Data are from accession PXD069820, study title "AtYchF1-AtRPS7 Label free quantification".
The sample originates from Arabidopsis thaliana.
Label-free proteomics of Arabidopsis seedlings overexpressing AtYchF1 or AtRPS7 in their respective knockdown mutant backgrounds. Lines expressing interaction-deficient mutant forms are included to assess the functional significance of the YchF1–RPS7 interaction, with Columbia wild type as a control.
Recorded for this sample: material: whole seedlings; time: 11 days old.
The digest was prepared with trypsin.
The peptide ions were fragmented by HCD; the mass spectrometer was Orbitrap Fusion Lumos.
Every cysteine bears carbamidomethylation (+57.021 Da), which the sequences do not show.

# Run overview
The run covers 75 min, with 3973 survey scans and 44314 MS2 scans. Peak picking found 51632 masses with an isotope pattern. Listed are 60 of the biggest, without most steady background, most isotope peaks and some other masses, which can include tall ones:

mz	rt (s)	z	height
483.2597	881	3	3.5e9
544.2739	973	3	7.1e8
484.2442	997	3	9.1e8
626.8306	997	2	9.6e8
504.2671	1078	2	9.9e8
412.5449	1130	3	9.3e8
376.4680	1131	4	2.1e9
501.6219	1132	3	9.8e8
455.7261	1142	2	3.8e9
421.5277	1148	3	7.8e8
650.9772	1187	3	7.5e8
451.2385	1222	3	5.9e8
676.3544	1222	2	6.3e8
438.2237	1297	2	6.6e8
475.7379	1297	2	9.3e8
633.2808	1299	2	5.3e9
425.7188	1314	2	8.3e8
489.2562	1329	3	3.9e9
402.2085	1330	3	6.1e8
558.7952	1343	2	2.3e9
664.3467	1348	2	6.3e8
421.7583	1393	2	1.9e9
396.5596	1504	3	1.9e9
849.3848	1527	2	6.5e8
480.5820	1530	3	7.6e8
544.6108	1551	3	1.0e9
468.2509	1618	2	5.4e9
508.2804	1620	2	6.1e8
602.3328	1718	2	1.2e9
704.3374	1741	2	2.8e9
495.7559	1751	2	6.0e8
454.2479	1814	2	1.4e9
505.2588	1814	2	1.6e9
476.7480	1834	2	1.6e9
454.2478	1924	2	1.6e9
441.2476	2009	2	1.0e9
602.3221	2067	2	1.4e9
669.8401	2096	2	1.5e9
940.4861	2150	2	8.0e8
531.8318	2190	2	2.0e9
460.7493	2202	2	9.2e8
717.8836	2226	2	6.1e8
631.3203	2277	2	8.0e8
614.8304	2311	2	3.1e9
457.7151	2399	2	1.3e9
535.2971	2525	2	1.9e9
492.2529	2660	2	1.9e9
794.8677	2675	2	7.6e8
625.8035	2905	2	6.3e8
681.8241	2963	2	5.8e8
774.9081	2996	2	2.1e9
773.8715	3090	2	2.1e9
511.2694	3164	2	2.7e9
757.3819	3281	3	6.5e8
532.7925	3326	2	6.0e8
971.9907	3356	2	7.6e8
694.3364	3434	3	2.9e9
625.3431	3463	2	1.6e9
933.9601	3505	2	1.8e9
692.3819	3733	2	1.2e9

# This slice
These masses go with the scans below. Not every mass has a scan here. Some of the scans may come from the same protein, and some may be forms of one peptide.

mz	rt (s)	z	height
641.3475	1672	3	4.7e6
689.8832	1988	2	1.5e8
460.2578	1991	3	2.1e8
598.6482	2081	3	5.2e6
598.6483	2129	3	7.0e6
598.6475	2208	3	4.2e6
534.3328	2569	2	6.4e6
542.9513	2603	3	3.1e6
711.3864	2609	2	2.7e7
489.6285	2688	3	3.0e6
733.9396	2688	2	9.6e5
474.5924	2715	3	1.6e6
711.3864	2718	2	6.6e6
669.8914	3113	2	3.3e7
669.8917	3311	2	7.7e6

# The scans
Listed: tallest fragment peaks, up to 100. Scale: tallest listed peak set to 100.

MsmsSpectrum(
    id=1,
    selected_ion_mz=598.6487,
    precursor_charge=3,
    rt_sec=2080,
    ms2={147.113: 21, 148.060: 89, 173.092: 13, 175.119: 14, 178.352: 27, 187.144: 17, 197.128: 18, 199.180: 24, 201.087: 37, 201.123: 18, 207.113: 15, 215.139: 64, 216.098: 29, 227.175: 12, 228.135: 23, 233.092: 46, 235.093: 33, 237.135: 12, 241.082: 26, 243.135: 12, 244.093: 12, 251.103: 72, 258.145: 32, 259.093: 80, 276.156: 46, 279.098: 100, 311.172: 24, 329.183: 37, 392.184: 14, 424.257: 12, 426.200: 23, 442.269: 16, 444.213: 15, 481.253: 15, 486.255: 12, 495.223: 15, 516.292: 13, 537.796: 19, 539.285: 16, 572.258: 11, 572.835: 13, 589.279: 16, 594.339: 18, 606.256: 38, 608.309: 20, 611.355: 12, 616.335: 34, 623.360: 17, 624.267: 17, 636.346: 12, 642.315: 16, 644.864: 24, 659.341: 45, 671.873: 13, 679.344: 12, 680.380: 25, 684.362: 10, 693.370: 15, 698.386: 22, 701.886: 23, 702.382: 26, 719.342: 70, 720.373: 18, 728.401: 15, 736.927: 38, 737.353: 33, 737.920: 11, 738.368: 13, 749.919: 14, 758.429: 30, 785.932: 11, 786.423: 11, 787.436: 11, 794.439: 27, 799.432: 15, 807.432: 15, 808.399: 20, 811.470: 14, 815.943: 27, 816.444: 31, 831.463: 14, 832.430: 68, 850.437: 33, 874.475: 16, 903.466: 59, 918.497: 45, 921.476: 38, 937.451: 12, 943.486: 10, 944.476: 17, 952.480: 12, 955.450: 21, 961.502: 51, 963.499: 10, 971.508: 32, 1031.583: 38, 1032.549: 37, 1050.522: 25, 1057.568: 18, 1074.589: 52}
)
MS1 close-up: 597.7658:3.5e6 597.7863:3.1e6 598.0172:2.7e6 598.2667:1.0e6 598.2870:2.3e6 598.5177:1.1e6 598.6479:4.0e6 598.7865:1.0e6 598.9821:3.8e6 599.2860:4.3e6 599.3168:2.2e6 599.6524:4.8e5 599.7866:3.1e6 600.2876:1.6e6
Peaks accounted for: 147.113 = y1 +K | 276.156 = y2 +E | 659.341 = y5 +PK[+43.0058]D | 787.436 = y6 +K | 874.475 = y7 +S | 961.502 = y8 +S | 481.253 = y8^2 | 1074.589 = y9 +I | 537.796 = y9^2 | 594.339 = y10^2 +I | 644.864 = y11^2 +T | 701.886 = y12^2 +N | 758.429 = y13^2 +L | 815.943 = y14^2 +D | 279.098 = b2 +YD | 392.184 = b3 +L | 702.382 = b12^2 | 258.145 = y2-H2O | 642.315 = y5-NH3 | 943.486 = y8-H2O | 944.476 = y8-NH3 | 1057.568 = y9-NH3 | 636.346 = y11-NH3^2 | 749.919 = y13-NH3^2 | 807.432 = y14-NH3^2 | 251.103 = a2 | 311.172 = internal LNT-H2O | 329.183 = internal LNT | 442.269 = internal LNTI | 444.213 = internal DLNT | 816.444 = y14^2 isotope
Proposed peptide: YDLNTIISSKPK[+43.0058]DEK
Estimated confidence: high
Source protein: Oxygen-evolving enhancer protein 3-1, chloroplastic (PSBQ1, Q9XFT3)

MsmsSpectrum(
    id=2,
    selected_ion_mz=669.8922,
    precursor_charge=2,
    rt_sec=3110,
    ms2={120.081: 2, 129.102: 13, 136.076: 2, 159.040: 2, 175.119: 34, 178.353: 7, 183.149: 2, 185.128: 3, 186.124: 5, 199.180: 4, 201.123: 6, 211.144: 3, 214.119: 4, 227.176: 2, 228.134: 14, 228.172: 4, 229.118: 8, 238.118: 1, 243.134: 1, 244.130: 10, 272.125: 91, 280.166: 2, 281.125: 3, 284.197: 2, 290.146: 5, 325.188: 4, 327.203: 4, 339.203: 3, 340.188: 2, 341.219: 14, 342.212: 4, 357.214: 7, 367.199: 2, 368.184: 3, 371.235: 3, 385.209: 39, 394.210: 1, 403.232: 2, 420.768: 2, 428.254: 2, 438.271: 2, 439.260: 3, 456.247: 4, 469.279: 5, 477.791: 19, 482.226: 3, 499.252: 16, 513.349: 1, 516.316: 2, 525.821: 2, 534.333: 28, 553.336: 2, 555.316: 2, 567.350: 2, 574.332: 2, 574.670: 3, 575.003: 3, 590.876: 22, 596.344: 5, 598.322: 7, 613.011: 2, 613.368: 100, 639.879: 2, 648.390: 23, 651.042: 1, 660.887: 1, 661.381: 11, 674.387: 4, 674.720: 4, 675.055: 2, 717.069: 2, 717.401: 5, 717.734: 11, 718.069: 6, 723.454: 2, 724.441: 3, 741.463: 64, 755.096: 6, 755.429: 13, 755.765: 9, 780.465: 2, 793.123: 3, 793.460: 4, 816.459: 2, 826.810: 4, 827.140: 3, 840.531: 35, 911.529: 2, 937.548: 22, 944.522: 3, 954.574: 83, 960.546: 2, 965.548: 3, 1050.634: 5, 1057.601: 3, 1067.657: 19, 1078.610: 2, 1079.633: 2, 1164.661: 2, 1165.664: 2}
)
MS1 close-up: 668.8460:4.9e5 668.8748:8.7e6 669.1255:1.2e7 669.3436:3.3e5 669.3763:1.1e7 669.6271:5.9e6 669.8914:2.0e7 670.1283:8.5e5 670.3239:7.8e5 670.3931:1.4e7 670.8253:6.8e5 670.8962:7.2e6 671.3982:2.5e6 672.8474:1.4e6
Peaks accounted for: 175.119 = y1 +R | 290.146 = y2 +D | 403.232 = y3 +I | 516.316 = y4 +L | 613.368 = y5 +P | 741.463 = y6 +K | 371.235 = y6^2 | 840.531 = y7 +V | 420.768 = y7^2 | 954.574 = y8 +N | 477.791 = y8^2 | 1067.657 = y9 +I | 534.333 = y9^2 | 590.876 = y10^2 +I | 159.040 = b1 +[+43.0058]-D | 272.125 = b2 +I | 385.209 = b3 +I | 499.252 = b4 +N | 598.322 = b5 +V | 1164.661 = b10 | 596.344 = y5-NH3 | 723.454 = y6-H2O | 724.441 = y6-NH3 | 937.548 = y8-NH3 | 469.279 = y8-NH3^2 | 1050.634 = y9-NH3 | 525.821 = y9-NH3^2 | 367.199 = b3-H2O | 482.226 = b4-NH3 | 244.130 = a2 | 357.214 = a3 | 660.887 = precursor-H2O^2 | 661.381 = precursor-NH3^2 | 183.149 = internal PL-CO | 186.124 = internal NV-CO | 199.180 = internal II-CO | 201.123 = internal ID-CO | 211.144 = internal PL | 214.119 = internal NV | 227.176 = internal II | 228.134 = internal IN | 228.172 = internal VK | 229.118 = internal ID | 327.203 = internal INV | 341.219 = internal IIN | 342.212 = internal NVK | 1165.664 = b10 isotope
Proposed peptide: [+43.0058]-DIINVKPLIDR
Estimated confidence: high
Source protein: Oxygen-evolving enhancer protein 3-1, chloroplastic (PSBQ1, Q9XFT3)

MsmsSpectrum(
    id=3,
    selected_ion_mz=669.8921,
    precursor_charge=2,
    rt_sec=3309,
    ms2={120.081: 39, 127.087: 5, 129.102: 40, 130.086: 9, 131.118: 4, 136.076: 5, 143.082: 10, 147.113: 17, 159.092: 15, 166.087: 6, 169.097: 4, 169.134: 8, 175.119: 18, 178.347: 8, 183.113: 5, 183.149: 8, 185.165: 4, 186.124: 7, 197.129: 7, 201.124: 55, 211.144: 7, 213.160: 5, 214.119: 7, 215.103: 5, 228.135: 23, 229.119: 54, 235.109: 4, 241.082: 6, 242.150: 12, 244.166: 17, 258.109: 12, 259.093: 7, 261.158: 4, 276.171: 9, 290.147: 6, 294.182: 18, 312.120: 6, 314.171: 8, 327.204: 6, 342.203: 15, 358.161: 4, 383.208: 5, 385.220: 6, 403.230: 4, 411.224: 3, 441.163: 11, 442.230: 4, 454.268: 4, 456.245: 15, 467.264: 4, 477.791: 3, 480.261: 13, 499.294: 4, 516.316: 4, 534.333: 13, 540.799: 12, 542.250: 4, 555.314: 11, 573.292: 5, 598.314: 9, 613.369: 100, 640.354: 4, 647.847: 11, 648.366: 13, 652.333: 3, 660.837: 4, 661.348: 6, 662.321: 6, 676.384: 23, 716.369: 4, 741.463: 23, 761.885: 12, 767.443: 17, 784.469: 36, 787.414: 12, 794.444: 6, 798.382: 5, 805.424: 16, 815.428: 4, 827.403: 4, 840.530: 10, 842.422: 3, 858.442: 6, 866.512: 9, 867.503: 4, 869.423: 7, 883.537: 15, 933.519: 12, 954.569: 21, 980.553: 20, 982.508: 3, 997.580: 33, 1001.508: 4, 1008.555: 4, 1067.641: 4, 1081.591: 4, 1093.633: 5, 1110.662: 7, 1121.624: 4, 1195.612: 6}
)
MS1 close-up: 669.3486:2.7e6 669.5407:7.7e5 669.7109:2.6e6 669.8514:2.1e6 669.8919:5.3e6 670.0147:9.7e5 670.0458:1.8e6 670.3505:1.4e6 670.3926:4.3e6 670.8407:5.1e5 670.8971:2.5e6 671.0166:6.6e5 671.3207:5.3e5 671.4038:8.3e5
The same precursor as scan 2, but 3 min later. A modification may sit on another residue here, which would move the fragments between the two sites. Recurring here: that scan's y1, y2, y3, y4 and y5.
Peaks accounted for: 175.119 = y1 +R | 290.147 = y2 +D | 403.230 = y3 +I | 516.316 = y4 +L | 613.369 = y5 +P | 784.469 = y6 +K[+43.0058] | 883.537 = y7 +V | 997.580 = y8 +N | 499.294 = y8^2 | 1110.662 = y9 +I | 229.119 = b2 +DI | 342.203 = b3 +I | 456.245 = b4 +N | 555.314 = b5 +V | 385.220 = y3-H2O | 767.443 = y6-NH3 | 866.512 = y7-NH3 | 980.553 = y8-NH3 | 1093.633 = y9-NH3 | 201.124 = a2 | 327.204 = internal INV
Proposed peptide: DIINVK[+43.0058]PLIDR
Estimated confidence: high
Source protein: Oxygen-evolving enhancer protein 3-1, chloroplastic (PSBQ1, Q9XFT3)

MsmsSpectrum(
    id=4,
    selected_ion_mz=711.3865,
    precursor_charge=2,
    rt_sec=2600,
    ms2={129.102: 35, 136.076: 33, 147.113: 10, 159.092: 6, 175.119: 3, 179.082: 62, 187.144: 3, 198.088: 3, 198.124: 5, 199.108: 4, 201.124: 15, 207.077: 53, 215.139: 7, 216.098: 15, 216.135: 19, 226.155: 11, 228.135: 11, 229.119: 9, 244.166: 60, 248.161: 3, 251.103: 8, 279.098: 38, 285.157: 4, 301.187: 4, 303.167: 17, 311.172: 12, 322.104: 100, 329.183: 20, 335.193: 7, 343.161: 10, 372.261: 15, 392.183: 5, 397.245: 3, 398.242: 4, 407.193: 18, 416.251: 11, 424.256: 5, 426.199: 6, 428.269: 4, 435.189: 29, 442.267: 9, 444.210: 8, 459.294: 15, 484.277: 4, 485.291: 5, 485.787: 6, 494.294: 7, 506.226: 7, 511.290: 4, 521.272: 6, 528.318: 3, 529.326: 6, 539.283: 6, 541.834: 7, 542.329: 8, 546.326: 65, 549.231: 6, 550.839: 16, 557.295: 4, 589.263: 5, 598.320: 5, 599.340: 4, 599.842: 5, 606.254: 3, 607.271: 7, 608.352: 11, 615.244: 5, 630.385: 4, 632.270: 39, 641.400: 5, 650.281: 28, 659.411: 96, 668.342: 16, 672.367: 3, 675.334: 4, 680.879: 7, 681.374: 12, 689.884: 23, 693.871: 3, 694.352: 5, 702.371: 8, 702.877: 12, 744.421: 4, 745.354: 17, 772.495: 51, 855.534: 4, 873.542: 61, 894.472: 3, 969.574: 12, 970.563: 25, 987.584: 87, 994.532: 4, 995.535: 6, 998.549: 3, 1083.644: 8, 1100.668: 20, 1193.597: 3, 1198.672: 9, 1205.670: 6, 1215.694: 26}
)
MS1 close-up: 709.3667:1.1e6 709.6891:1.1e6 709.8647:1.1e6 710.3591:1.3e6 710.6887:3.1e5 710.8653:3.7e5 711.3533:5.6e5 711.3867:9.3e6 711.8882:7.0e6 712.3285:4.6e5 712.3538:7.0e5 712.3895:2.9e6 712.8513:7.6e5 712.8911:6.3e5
Peaks accounted for: 147.113 = y1 +K | 244.166 = y2 +P | 372.261 = y3 +K | 459.294 = y4 +S | 546.326 = y5 +S | 659.411 = y6 +I | 772.495 = y7 +I | 873.542 = y8 +T | 987.584 = y9 +N | 494.294 = y9^2 | 1100.668 = y10 +L | 550.839 = y10^2 | 1215.694 = y11 +D | 608.352 = y11^2 | 207.077 = b1 +[+43.0058]-Y | 322.104 = b2 +D | 435.189 = b3 +L | 549.231 = b4 +N | 650.281 = b5 +T | 129.102 = y1-H2O | 226.155 = y2-H2O | 442.267 = y4-NH3 | 528.318 = y5-H2O | 641.400 = y6-H2O | 855.534 = y8-H2O | 428.269 = y8-H2O^2 | 969.574 = y9-H2O | 970.563 = y9-NH3 | 485.291 = y9-H2O^2 | 485.787 = y9-NH3^2 | 1083.644 = y10-NH3 | 541.834 = y10-H2O^2 | 542.329 = y10-NH3^2 | 1198.672 = y11-NH3 | 599.842 = y11-NH3^2 | 632.270 = b5-H2O | 745.354 = b6-H2O | 179.082 = a1 | 407.193 = a3 | 702.877 = precursor-NH3^2 | 187.144 = internal TI-CO | 198.088 = internal NT-H2O | 198.124 = internal SK-H2O | 201.124 = internal IS | 215.139 = internal TI | 216.098 = internal NT | 216.135 = internal SK | 228.135 = internal LN | 229.119 = internal DL | 285.157 = internal SSK-H2O | 303.167 = internal SSK | 311.172 = internal LNT-H2O | 329.183 = internal LNT | 343.161 = internal DLN | 416.251 = internal ISSK | 444.210 = internal DLNT | 136.076 = Imm-Y
Proposed peptide: [+43.0058]-YDLNTIISSKPK
Estimated confidence: high
Source protein: Oxygen-evolving enhancer protein 3-1, chloroplastic (PSBQ1, Q9XFT3)

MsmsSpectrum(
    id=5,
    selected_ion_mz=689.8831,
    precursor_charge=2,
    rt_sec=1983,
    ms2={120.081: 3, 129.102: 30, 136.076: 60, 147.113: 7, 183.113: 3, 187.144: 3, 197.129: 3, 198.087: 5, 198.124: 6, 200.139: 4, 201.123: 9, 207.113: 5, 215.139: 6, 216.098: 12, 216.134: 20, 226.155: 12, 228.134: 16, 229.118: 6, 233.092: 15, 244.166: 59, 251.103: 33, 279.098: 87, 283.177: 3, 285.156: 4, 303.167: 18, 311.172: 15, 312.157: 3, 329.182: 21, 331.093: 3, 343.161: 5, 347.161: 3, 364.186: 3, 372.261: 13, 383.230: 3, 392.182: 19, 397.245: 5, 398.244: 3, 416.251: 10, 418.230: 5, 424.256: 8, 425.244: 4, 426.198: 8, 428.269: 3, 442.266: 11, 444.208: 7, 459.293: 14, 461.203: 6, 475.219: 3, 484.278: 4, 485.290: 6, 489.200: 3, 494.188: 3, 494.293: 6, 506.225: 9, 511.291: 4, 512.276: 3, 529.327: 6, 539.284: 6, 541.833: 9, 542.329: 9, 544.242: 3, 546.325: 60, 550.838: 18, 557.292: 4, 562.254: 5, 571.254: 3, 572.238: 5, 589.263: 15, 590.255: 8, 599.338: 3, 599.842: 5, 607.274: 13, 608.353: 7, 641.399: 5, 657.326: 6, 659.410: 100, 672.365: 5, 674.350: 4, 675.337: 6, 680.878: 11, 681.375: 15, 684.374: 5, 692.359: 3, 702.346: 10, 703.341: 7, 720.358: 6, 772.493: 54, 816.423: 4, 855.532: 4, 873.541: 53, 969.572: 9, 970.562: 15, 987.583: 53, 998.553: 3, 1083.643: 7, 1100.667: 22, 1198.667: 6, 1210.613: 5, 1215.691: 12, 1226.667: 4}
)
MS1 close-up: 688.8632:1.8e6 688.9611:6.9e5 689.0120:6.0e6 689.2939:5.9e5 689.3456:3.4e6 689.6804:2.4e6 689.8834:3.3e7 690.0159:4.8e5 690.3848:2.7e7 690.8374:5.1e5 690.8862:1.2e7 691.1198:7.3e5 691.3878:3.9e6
Relative to scan 4, this peptide measures about 43.01 Da lighter. Shared peaks include that scan's y7, y8, y9, y9^2, y10, y10^2, y11 and y11^2. Shifted by that mass: scan 4's b2 to 279.098, b3 to 392.182, b4 to 506.225, b5 to 607.274.
Peaks accounted for: 147.113 = y1 +K | 244.166 = y2 +P | 372.261 = y3 +K | 459.293 = y4 +S | 546.325 = y5 +S | 659.410 = y6 +I | 772.493 = y7 +I | 873.541 = y8 +T | 987.583 = y9 +N | 494.293 = y9^2 | 1100.667 = y10 +L | 550.838 = y10^2 | 1215.691 = y11 +D | 608.353 = y11^2 | 279.098 = b2 +YD | 392.182 = b3 +L | 506.225 = b4 +N | 607.274 = b5 +T | 720.358 = b6 +I | 129.102 = y1-H2O | 226.155 = y2-H2O | 442.266 = y4-NH3 | 641.399 = y6-H2O | 855.532 = y8-H2O | 428.269 = y8-H2O^2 | 969.572 = y9-H2O | 970.562 = y9-NH3 | 485.290 = y9-H2O^2 | 1083.643 = y10-NH3 | 541.833 = y10-H2O^2 | 542.329 = y10-NH3^2 | 1198.667 = y11-NH3 | 599.842 = y11-NH3^2 | 489.200 = b4-NH3 | 589.263 = b5-H2O | 702.346 = b6-H2O | 816.423 = b7-NH3 | 251.103 = a2 | 364.186 = a3 | 692.359 = a6 | 680.878 = precursor-H2O^2 | 681.375 = precursor-NH3^2 | 183.113 = internal IS-H2O | 187.144 = internal TI-CO | 197.129 = internal TI-H2O | 198.087 = internal NT-H2O | 198.124 = internal SK-H2O | 200.139 = internal LN-CO | 201.123 = internal IS | 215.139 = internal TI | 216.098 = internal NT | 216.134 = internal SK | 228.134 = internal LN | 229.118 = internal DL | 285.156 = internal SSK-H2O | 303.167 = internal SSK | 311.172 = internal LNT-H2O | 329.182 = internal LNT | 343.161 = internal DLN | 416.251 = internal ISSK | 444.208 = internal DLNT | 136.076 = Imm-Y
Proposed peptide: YDLNTIISSKPK
Estimated confidence: very high
Source protein: Oxygen-evolving enhancer protein 3-1, chloroplastic (PSBQ1, Q9XFT3)

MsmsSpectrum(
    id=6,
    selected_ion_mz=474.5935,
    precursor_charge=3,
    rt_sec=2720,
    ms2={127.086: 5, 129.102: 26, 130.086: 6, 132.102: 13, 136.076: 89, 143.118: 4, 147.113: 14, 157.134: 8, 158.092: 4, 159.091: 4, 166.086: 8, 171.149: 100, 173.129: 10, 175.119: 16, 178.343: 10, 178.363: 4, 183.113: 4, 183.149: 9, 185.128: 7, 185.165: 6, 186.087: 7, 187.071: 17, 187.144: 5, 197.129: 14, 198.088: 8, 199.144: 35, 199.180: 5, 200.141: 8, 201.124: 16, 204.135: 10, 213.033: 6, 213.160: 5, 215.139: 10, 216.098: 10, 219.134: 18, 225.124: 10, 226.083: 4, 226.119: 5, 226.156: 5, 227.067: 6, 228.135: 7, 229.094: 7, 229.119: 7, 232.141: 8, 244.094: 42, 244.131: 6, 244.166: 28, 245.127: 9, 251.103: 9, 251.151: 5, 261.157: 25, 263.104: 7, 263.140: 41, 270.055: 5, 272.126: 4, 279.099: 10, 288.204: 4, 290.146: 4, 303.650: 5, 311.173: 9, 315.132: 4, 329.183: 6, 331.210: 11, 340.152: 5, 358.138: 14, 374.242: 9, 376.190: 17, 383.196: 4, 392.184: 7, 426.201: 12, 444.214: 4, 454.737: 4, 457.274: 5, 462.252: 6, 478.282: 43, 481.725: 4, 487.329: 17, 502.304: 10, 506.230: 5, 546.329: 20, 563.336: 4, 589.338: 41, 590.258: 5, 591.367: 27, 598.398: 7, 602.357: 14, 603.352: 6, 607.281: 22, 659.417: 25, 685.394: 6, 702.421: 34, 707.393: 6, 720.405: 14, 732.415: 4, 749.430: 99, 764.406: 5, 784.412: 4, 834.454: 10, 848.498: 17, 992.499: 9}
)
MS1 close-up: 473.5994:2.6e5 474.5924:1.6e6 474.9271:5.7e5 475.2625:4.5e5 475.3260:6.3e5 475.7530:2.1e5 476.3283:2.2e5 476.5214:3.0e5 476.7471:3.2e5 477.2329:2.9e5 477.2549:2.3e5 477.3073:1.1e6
Compared with scan 5, this peptide measures about 43.01 Da heavier. Shared peaks include scan 5's b2, b3, b4, b5, y1 and y2. Moved by the same mass: scan 5's y4 to 502.304, y5 to 589.338, y6 to 702.421.
Peaks accounted for: 147.113 = y1 +K | 244.166 = y2 +P | 502.304 = y4 +SK[+43.0058] | 589.338 = y5 +S | 702.421 = y6 +I | 279.099 = b2 +YD | 392.184 = b3 +L | 506.230 = b4 +N | 607.281 = b5 +T | 129.102 = y1-H2O | 130.086 = y1-NH3 | 226.156 = y2-H2O | 685.394 = y6-NH3 | 563.336 = y10-H2O^2 | 590.258 = b5-NH3 | 251.103 = a2 | 311.173 = internal LNT-H2O | 329.183 = internal LNT | 444.214 = internal DLNT | 136.076 = Imm-Y
Proposed peptide: YDLNTIISSK[+43.0058]PK
Estimated confidence: high
Source protein: Oxygen-evolving enhancer protein 3-1, chloroplastic (PSBQ1, Q9XFT3)

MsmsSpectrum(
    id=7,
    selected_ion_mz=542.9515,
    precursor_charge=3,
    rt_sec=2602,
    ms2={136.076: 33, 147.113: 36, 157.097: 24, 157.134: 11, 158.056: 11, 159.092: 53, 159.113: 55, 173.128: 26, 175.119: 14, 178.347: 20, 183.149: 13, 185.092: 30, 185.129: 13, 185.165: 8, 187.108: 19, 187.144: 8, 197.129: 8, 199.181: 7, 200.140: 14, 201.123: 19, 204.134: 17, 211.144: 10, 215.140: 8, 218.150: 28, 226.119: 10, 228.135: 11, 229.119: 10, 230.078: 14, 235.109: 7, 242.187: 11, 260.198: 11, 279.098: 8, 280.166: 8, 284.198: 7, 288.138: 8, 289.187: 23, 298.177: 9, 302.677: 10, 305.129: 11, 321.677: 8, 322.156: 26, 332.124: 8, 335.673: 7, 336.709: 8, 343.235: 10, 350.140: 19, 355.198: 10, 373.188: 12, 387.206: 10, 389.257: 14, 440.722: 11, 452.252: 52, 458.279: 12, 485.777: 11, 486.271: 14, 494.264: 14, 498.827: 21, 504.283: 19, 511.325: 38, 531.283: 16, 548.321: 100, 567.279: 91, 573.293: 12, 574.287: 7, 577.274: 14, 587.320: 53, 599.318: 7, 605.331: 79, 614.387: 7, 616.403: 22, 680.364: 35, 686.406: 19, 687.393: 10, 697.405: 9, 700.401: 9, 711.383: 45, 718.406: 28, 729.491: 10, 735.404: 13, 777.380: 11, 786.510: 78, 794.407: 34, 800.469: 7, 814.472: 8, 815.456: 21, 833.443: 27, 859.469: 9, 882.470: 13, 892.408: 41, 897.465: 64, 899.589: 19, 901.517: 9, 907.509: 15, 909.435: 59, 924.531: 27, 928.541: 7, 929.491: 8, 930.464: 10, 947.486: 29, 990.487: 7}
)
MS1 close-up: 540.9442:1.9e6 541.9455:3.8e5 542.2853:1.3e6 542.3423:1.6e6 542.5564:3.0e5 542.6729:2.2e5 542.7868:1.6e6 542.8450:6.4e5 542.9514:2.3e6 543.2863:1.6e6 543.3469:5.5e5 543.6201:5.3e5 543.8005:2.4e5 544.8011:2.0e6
Peaks accounted for: 147.113 = y1 +K | 218.150 = y2 +A | 289.187 = y3 +A | 452.252 = y4 +Y | 567.279 = y5 +D | 680.364 = y6 +L | 794.407 = y7 +N | 909.435 = y8 +D | 242.187 = b2 +KL | 389.257 = b3 +F | 504.283 = b4 +D | 605.331 = b5 +T | 833.443 = b7 +ID | 947.486 = b8 +N | 200.140 = y2-H2O | 201.123 = y2-NH3 | 777.380 = y7-NH3 | 892.408 = y8-NH3 | 486.271 = b4-H2O | 587.320 = b5-H2O | 700.401 = b6-H2O | 930.464 = b8-NH3 | 136.076 = Imm-Y
Proposed peptide: KLFDTIDNLDYAAK
Estimated confidence: very high
Source protein: Oxygen-evolving enhancer protein 3-1, chloroplastic (PSBQ1, Q9XFT3)

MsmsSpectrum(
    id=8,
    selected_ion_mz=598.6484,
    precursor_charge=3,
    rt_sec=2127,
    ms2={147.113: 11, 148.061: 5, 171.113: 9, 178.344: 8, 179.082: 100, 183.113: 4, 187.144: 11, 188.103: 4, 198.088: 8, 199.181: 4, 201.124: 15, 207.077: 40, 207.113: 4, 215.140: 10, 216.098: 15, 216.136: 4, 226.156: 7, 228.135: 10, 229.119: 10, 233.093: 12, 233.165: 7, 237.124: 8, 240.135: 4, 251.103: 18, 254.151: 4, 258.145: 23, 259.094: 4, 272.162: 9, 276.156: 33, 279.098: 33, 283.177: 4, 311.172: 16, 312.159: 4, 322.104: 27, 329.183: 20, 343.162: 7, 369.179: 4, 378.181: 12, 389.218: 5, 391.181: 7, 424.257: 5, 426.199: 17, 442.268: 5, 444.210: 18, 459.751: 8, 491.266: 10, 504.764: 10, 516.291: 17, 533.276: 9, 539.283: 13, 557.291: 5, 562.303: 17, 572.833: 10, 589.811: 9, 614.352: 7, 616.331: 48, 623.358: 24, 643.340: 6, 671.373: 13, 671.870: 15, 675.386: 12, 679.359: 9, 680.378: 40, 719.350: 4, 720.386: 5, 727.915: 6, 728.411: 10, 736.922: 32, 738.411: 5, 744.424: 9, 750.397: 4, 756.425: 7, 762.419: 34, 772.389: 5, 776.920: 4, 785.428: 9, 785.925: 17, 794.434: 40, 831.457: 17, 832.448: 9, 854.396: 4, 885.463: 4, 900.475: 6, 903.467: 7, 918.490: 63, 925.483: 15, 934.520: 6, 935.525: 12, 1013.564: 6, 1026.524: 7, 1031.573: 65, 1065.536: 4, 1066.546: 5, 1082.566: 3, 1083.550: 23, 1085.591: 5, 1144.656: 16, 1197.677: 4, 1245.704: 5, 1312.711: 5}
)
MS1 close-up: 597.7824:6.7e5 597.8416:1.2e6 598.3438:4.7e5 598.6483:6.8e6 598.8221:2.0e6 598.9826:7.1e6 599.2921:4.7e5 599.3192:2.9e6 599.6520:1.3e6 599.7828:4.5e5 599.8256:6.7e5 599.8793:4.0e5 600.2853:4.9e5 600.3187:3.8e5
Relative to scan 4, the neutral mass is about 372.16 Da heavier. Recurring here: that scan's b1, b2 and y1. Moved by the same mass: that scan's y2 to 616.331 (y5 here), y3 to 744.424 (y6 here), y4 to 831.457 (y7 here), y5 to 918.490 (y8 here), y6 to 1031.573 (y9 here).
Peaks accounted for: 147.113 = y1 +K | 276.156 = y2 +E | 391.181 = y3 +D | 616.331 = y5 +PK | 744.424 = y6 +K | 831.457 = y7 +S | 918.490 = y8 +S | 459.751 = y8^2 | 1031.573 = y9 +I | 516.291 = y9^2 | 1144.656 = y10 +I | 572.833 = y10^2 | 1245.704 = y11 +T | 623.358 = y11^2 | 680.378 = y12^2 +N | 736.922 = y13^2 +L | 794.434 = y14^2 +D | 207.077 = b1 +[+43.0058]-Y | 322.104 = b2 +D | 589.811 = b10^2 | 258.145 = y2-H2O | 900.475 = y8-H2O | 1013.564 = y9-H2O | 614.352 = y11-H2O^2 | 671.373 = y12-H2O^2 | 671.870 = y12-NH3^2 | 727.915 = y13-H2O^2 | 728.411 = y13-NH3^2 | 785.428 = y14-H2O^2 | 785.925 = y14-NH3^2 | 179.082 = a1 | 183.113 = internal IS-H2O | 187.144 = internal TI-CO | 188.103 = internal NT-CO | 198.088 = internal NT-H2O | 201.124 = internal IS | 215.140 = internal TI | 216.098 = internal NT | 216.136 = internal SK | 226.156 = internal KP | 228.135 = internal LN | 229.119 = internal DL | 311.172 = internal LNT-H2O | 329.183 = internal LNT | 343.162 = internal DLN | 442.268 = internal LNTI | 444.210 = internal DLNT
Proposed peptide: [+43.0058]-YDLNTIISSKPKDEK
Estimated confidence: high
Source protein: Oxygen-evolving enhancer protein 3-1, chloroplastic (PSBQ1, Q9XFT3)

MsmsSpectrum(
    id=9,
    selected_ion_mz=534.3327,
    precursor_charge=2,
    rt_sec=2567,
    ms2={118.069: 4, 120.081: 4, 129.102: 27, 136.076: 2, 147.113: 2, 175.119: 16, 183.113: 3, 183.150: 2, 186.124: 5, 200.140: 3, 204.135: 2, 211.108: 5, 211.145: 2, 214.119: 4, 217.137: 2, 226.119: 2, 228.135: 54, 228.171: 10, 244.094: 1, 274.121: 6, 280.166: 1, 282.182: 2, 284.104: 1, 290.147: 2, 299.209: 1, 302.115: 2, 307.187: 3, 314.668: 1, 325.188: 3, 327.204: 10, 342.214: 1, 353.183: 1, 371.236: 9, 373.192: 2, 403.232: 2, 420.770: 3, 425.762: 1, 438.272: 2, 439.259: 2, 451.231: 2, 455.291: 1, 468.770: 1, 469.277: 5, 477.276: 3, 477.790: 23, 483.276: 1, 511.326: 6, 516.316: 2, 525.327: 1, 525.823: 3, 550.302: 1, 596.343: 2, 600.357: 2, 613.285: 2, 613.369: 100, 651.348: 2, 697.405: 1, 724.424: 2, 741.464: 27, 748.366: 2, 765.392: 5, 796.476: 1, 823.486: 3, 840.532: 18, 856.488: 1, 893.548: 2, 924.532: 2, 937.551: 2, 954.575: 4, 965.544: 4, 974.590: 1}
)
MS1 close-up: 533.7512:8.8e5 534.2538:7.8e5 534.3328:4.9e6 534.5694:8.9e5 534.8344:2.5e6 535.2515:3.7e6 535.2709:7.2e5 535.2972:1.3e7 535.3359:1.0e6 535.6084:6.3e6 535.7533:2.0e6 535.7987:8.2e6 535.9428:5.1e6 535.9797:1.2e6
Against scan 3, the neutral mass is about 271.12 Da lighter. Recurring here: scan 3's y1, y2, y3, y4 and y5.
Peaks accounted for: 175.119 = y1 +R | 290.147 = y2 +D | 403.232 = y3 +I | 516.316 = y4 +L | 613.369 = y5 +P | 307.187 = y5^2 | 741.464 = y6 +K | 371.236 = y6^2 | 840.532 = y7 +V | 420.770 = y7^2 | 954.575 = y8 +N | 477.790 = y8^2 | 228.135 = b2 +IN | 327.204 = b3 +V | 893.548 = b8 | 596.343 = y5-NH3 | 937.551 = y8-NH3 | 469.277 = y8-NH3^2 | 211.108 = b2-NH3 | 438.272 = b4-NH3 | 200.140 = a2 | 299.209 = a3 | 525.327 = precursor-H2O^2 | 525.823 = precursor-NH3^2 | 183.150 = internal PL-CO | 186.124 = internal NV-CO | 211.145 = internal PL | 214.119 = internal NV | 228.171 = internal VK | 342.214 = internal NVK | 439.259 = internal PLID
Proposed peptide: INVKPLIDR
Estimated confidence: very high
Source protein: Oxygen-evolving enhancer protein 3-1, chloroplastic (PSBQ1, Q9XFT3)

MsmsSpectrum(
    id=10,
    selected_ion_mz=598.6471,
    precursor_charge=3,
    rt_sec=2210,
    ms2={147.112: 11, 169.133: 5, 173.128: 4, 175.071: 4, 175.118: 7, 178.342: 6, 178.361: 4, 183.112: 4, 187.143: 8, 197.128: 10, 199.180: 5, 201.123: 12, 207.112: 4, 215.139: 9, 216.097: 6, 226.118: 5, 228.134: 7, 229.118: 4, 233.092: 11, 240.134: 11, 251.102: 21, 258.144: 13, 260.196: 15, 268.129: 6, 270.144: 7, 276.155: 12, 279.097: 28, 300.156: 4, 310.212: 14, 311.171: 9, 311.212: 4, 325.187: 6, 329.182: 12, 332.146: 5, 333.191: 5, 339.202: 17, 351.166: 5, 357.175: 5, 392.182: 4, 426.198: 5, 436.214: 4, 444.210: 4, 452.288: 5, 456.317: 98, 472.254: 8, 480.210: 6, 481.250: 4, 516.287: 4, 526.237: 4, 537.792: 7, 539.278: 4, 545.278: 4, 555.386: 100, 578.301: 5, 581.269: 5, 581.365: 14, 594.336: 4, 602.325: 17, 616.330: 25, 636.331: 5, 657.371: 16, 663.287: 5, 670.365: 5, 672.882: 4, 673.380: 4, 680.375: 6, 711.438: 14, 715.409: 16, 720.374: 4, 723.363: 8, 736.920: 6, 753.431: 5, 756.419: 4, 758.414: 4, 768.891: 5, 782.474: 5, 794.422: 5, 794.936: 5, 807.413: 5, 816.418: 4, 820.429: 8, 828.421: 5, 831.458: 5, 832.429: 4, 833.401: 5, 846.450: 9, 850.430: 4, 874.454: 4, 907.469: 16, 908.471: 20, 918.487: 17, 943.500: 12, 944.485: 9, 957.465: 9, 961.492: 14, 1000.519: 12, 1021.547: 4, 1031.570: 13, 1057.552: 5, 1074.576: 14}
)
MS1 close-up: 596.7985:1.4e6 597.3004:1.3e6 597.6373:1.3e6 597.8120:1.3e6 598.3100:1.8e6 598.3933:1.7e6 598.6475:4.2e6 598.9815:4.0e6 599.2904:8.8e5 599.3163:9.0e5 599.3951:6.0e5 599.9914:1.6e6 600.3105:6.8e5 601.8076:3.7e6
Same precursor as scan 8. A modification may sit on another residue here, which would move the fragments between the two sites. The peaks in common include that scan's y1, y2 and y5.
Peaks accounted for: 147.112 = y1 +K | 276.155 = y2 +E | 616.330 = y5 +PKD | 874.454 = y7 +SK[+43.0058] | 961.492 = y8 +S | 481.250 = y8^2 | 1074.576 = y9 +I | 537.792 = y9^2 | 594.336 = y10^2 +I | 758.414 = y13^2 +LNT | 279.097 = b2 +YD | 392.182 = b3 +L | 258.144 = y2-H2O | 300.156 = y5-NH3^2 | 1057.552 = y9-NH3 | 816.418 = b7-NH3 | 251.102 = a2 | 311.171 = internal LNT-H2O | 329.182 = internal LNT | 444.210 = internal DLNT
Proposed peptide: YDLNTIISSK[+43.0058]PKDEK
Estimated confidence: high
Source protein: Oxygen-evolving enhancer protein 3-1, chloroplastic (PSBQ1, Q9XFT3)

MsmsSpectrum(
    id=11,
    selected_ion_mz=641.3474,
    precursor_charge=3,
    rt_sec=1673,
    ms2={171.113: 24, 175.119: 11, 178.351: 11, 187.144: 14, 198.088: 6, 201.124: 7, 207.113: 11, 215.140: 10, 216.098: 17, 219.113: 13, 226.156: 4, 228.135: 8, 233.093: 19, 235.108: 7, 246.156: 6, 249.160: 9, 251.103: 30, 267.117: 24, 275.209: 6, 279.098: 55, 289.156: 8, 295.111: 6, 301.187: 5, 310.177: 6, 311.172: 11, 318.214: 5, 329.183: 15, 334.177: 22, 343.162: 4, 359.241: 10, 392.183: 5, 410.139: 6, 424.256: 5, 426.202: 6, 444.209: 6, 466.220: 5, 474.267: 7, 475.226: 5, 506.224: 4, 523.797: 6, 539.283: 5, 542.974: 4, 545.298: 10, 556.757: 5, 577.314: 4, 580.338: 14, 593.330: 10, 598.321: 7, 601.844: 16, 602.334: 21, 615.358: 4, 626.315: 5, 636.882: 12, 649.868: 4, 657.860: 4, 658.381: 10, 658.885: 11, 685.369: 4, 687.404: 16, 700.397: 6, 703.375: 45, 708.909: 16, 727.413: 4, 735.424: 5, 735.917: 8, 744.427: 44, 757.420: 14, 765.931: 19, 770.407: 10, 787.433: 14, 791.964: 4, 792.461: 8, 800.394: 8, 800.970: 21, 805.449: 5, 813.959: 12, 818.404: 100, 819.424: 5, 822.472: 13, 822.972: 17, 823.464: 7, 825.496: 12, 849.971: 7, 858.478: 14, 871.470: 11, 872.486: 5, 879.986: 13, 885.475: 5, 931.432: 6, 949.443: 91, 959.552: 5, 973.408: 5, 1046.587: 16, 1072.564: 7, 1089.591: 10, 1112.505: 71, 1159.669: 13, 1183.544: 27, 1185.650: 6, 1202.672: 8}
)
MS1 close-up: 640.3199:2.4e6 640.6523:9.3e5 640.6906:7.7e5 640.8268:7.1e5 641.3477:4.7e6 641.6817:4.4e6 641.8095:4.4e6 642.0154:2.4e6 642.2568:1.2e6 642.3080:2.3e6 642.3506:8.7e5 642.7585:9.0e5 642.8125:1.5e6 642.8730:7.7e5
Against scan 1, the neutral mass is about 128.10 Da heavier. The peaks in common include that scan's b2 and b3. Moved by the same mass, divided by the ion's charge: that scan's y5 to 787.433 (y6 here), y8 to 1089.591 (y9 here), y8^2 to 545.298 (y9^2 here), y9 to 1202.672 (y10 here), y9^2 to 601.844 (y10^2 here).
Peaks accounted for: 318.214 = y2 +KK[+43.0058] | 787.433 = y6 | 1089.591 = y9 +SSK | 545.298 = y9^2 | 1202.672 = y10 +I | 601.844 = y10^2 | 658.381 = y11^2 +I | 708.909 = y12^2 +T | 765.931 = y13^2 +N | 822.472 = y14^2 +L | 879.986 = y15^2 +D | 279.098 = b2 +YD | 392.183 = b3 +L | 506.224 = b4 +N | 301.187 = y2-NH3 | 770.407 = y6-NH3 | 1072.564 = y9-NH3 | 1185.650 = y10-NH3 | 593.330 = y10-NH3^2 | 649.868 = y11-NH3^2 | 700.397 = y12-NH3^2 | 757.420 = y13-NH3^2 | 813.959 = y14-NH3^2 | 871.470 = y15-NH3^2 | 251.103 = a2 | 311.172 = internal LNT-H2O | 329.183 = internal LNT | 343.162 = internal DLN | 444.209 = internal DLNT | 598.321 = internal PKDEK | 658.885 = y11^2 isotope | 822.972 = y14^2 isotope
Proposed peptide: YDLNTIISSKPKDEKK[+43.0058]
Estimated confidence: moderate
Alternative assignments: YDLNTIISSKPKDEK[+43.0058]K (very low)
The peaks do not settle the modification site.
Source protein: Oxygen-evolving enhancer protein 3-1, chloroplastic (PSBQ1, Q9XFT3), if the peptide is right

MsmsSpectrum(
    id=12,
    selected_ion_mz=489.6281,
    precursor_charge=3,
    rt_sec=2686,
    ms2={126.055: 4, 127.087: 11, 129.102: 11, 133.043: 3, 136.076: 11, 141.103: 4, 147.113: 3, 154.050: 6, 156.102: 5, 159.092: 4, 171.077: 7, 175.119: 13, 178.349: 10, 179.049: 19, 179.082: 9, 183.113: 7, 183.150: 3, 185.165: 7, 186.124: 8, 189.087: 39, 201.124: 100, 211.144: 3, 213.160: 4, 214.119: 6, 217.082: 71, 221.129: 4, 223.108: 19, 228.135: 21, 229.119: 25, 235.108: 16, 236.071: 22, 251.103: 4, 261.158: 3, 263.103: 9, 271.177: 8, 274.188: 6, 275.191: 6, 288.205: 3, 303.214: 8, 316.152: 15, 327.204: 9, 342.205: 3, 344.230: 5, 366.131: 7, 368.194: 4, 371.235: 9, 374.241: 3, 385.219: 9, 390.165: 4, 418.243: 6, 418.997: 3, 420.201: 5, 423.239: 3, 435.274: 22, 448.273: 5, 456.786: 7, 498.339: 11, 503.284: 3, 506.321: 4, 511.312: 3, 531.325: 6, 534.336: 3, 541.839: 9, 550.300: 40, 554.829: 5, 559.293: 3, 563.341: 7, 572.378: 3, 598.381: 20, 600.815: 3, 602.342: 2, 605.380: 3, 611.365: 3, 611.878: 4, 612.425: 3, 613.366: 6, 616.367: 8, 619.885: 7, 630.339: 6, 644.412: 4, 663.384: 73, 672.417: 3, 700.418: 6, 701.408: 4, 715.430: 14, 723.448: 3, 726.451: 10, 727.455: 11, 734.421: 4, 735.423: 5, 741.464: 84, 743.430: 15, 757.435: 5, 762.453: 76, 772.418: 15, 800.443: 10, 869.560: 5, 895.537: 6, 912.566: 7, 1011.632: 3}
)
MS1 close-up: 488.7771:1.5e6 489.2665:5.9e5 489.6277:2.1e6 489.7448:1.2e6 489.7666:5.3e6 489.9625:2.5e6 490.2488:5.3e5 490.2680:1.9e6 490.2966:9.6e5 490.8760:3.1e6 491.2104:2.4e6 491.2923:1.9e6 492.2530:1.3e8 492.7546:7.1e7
Compared with scan 2, this peptide measures about 128.09 Da heavier. Moved by the same mass: scan 2's y1 to 303.214 (y2 here), y2 to 418.243 (y3 here), y3 to 531.325 (y4 here), y4 to 644.412 (y5 here), y5 to 741.464 (y6 here).
Peaks accounted for: 147.113 = y1 +K | 303.214 = y2 +R | 418.243 = y3 +D | 531.325 = y4 +I | 644.412 = y5 +L | 741.464 = y6 +P | 371.235 = y6^2 | 912.566 = y7 +K[+43.0058] | 456.786 = y7^2 | 1011.632 = y8 +V | 506.321 = y8^2 | 563.341 = y9^2 +N | 619.885 = y10^2 +I | 229.119 = b2 +DI | 342.205 = b3 +I | 129.102 = y1-H2O | 723.448 = y6-H2O | 895.537 = y7-NH3 | 448.273 = y7-NH3^2 | 554.829 = y9-NH3^2 | 611.365 = y10-NH3^2 | 201.124 = a2 | 327.204 = internal INV | 385.219 = internal NVK[+43.0058]
Proposed peptide: DIINVK[+43.0058]PLIDRK
Estimated confidence: high
Source protein: Oxygen-evolving enhancer protein 3-1, chloroplastic (PSBQ1, Q9XFT3)

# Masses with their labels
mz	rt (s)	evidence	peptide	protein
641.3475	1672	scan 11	YDLNTIISSKPKDEKK[+43.0058] (uncertain)	PSBQ1, if the peptide is right
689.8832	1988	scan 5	YDLNTIISSKPK	PSBQ1
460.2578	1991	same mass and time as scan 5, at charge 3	YDLNTIISSKPK	PSBQ1
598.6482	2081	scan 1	YDLNTIISSKPK[+43.0058]DEK	PSBQ1
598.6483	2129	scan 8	[+43.0058]-YDLNTIISSKPKDEK	PSBQ1
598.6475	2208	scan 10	YDLNTIISSK[+43.0058]PKDEK	PSBQ1
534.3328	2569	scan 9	INVKPLIDR	PSBQ1
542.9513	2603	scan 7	KLFDTIDNLDYAAK	PSBQ1
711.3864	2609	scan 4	[+43.0058]-YDLNTIISSKPK	PSBQ1
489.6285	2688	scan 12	DIINVK[+43.0058]PLIDRK	PSBQ1
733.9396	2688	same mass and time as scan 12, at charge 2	DIINVK[+43.0058]PLIDRK	PSBQ1
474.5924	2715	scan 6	YDLNTIISSK[+43.0058]PK	PSBQ1
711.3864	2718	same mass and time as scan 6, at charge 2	YDLNTIISSK[+43.0058]PK	PSBQ1
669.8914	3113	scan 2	[+43.0058]-DIINVKPLIDR	PSBQ1
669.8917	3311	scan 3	DIINVK[+43.0058]PLIDR	PSBQ1

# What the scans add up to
- Scans 1, 2, 3, 4, 5, 6, 7, 8, 9, 10 and 12: 6 peptides of Oxygen-evolving enhancer protein 3-1, chloroplastic (PSBQ1, Q9XFT3). These scans cover residues 133-144, 162-176 and 185-198 of its 224 residues. Scan 11 may belong here too.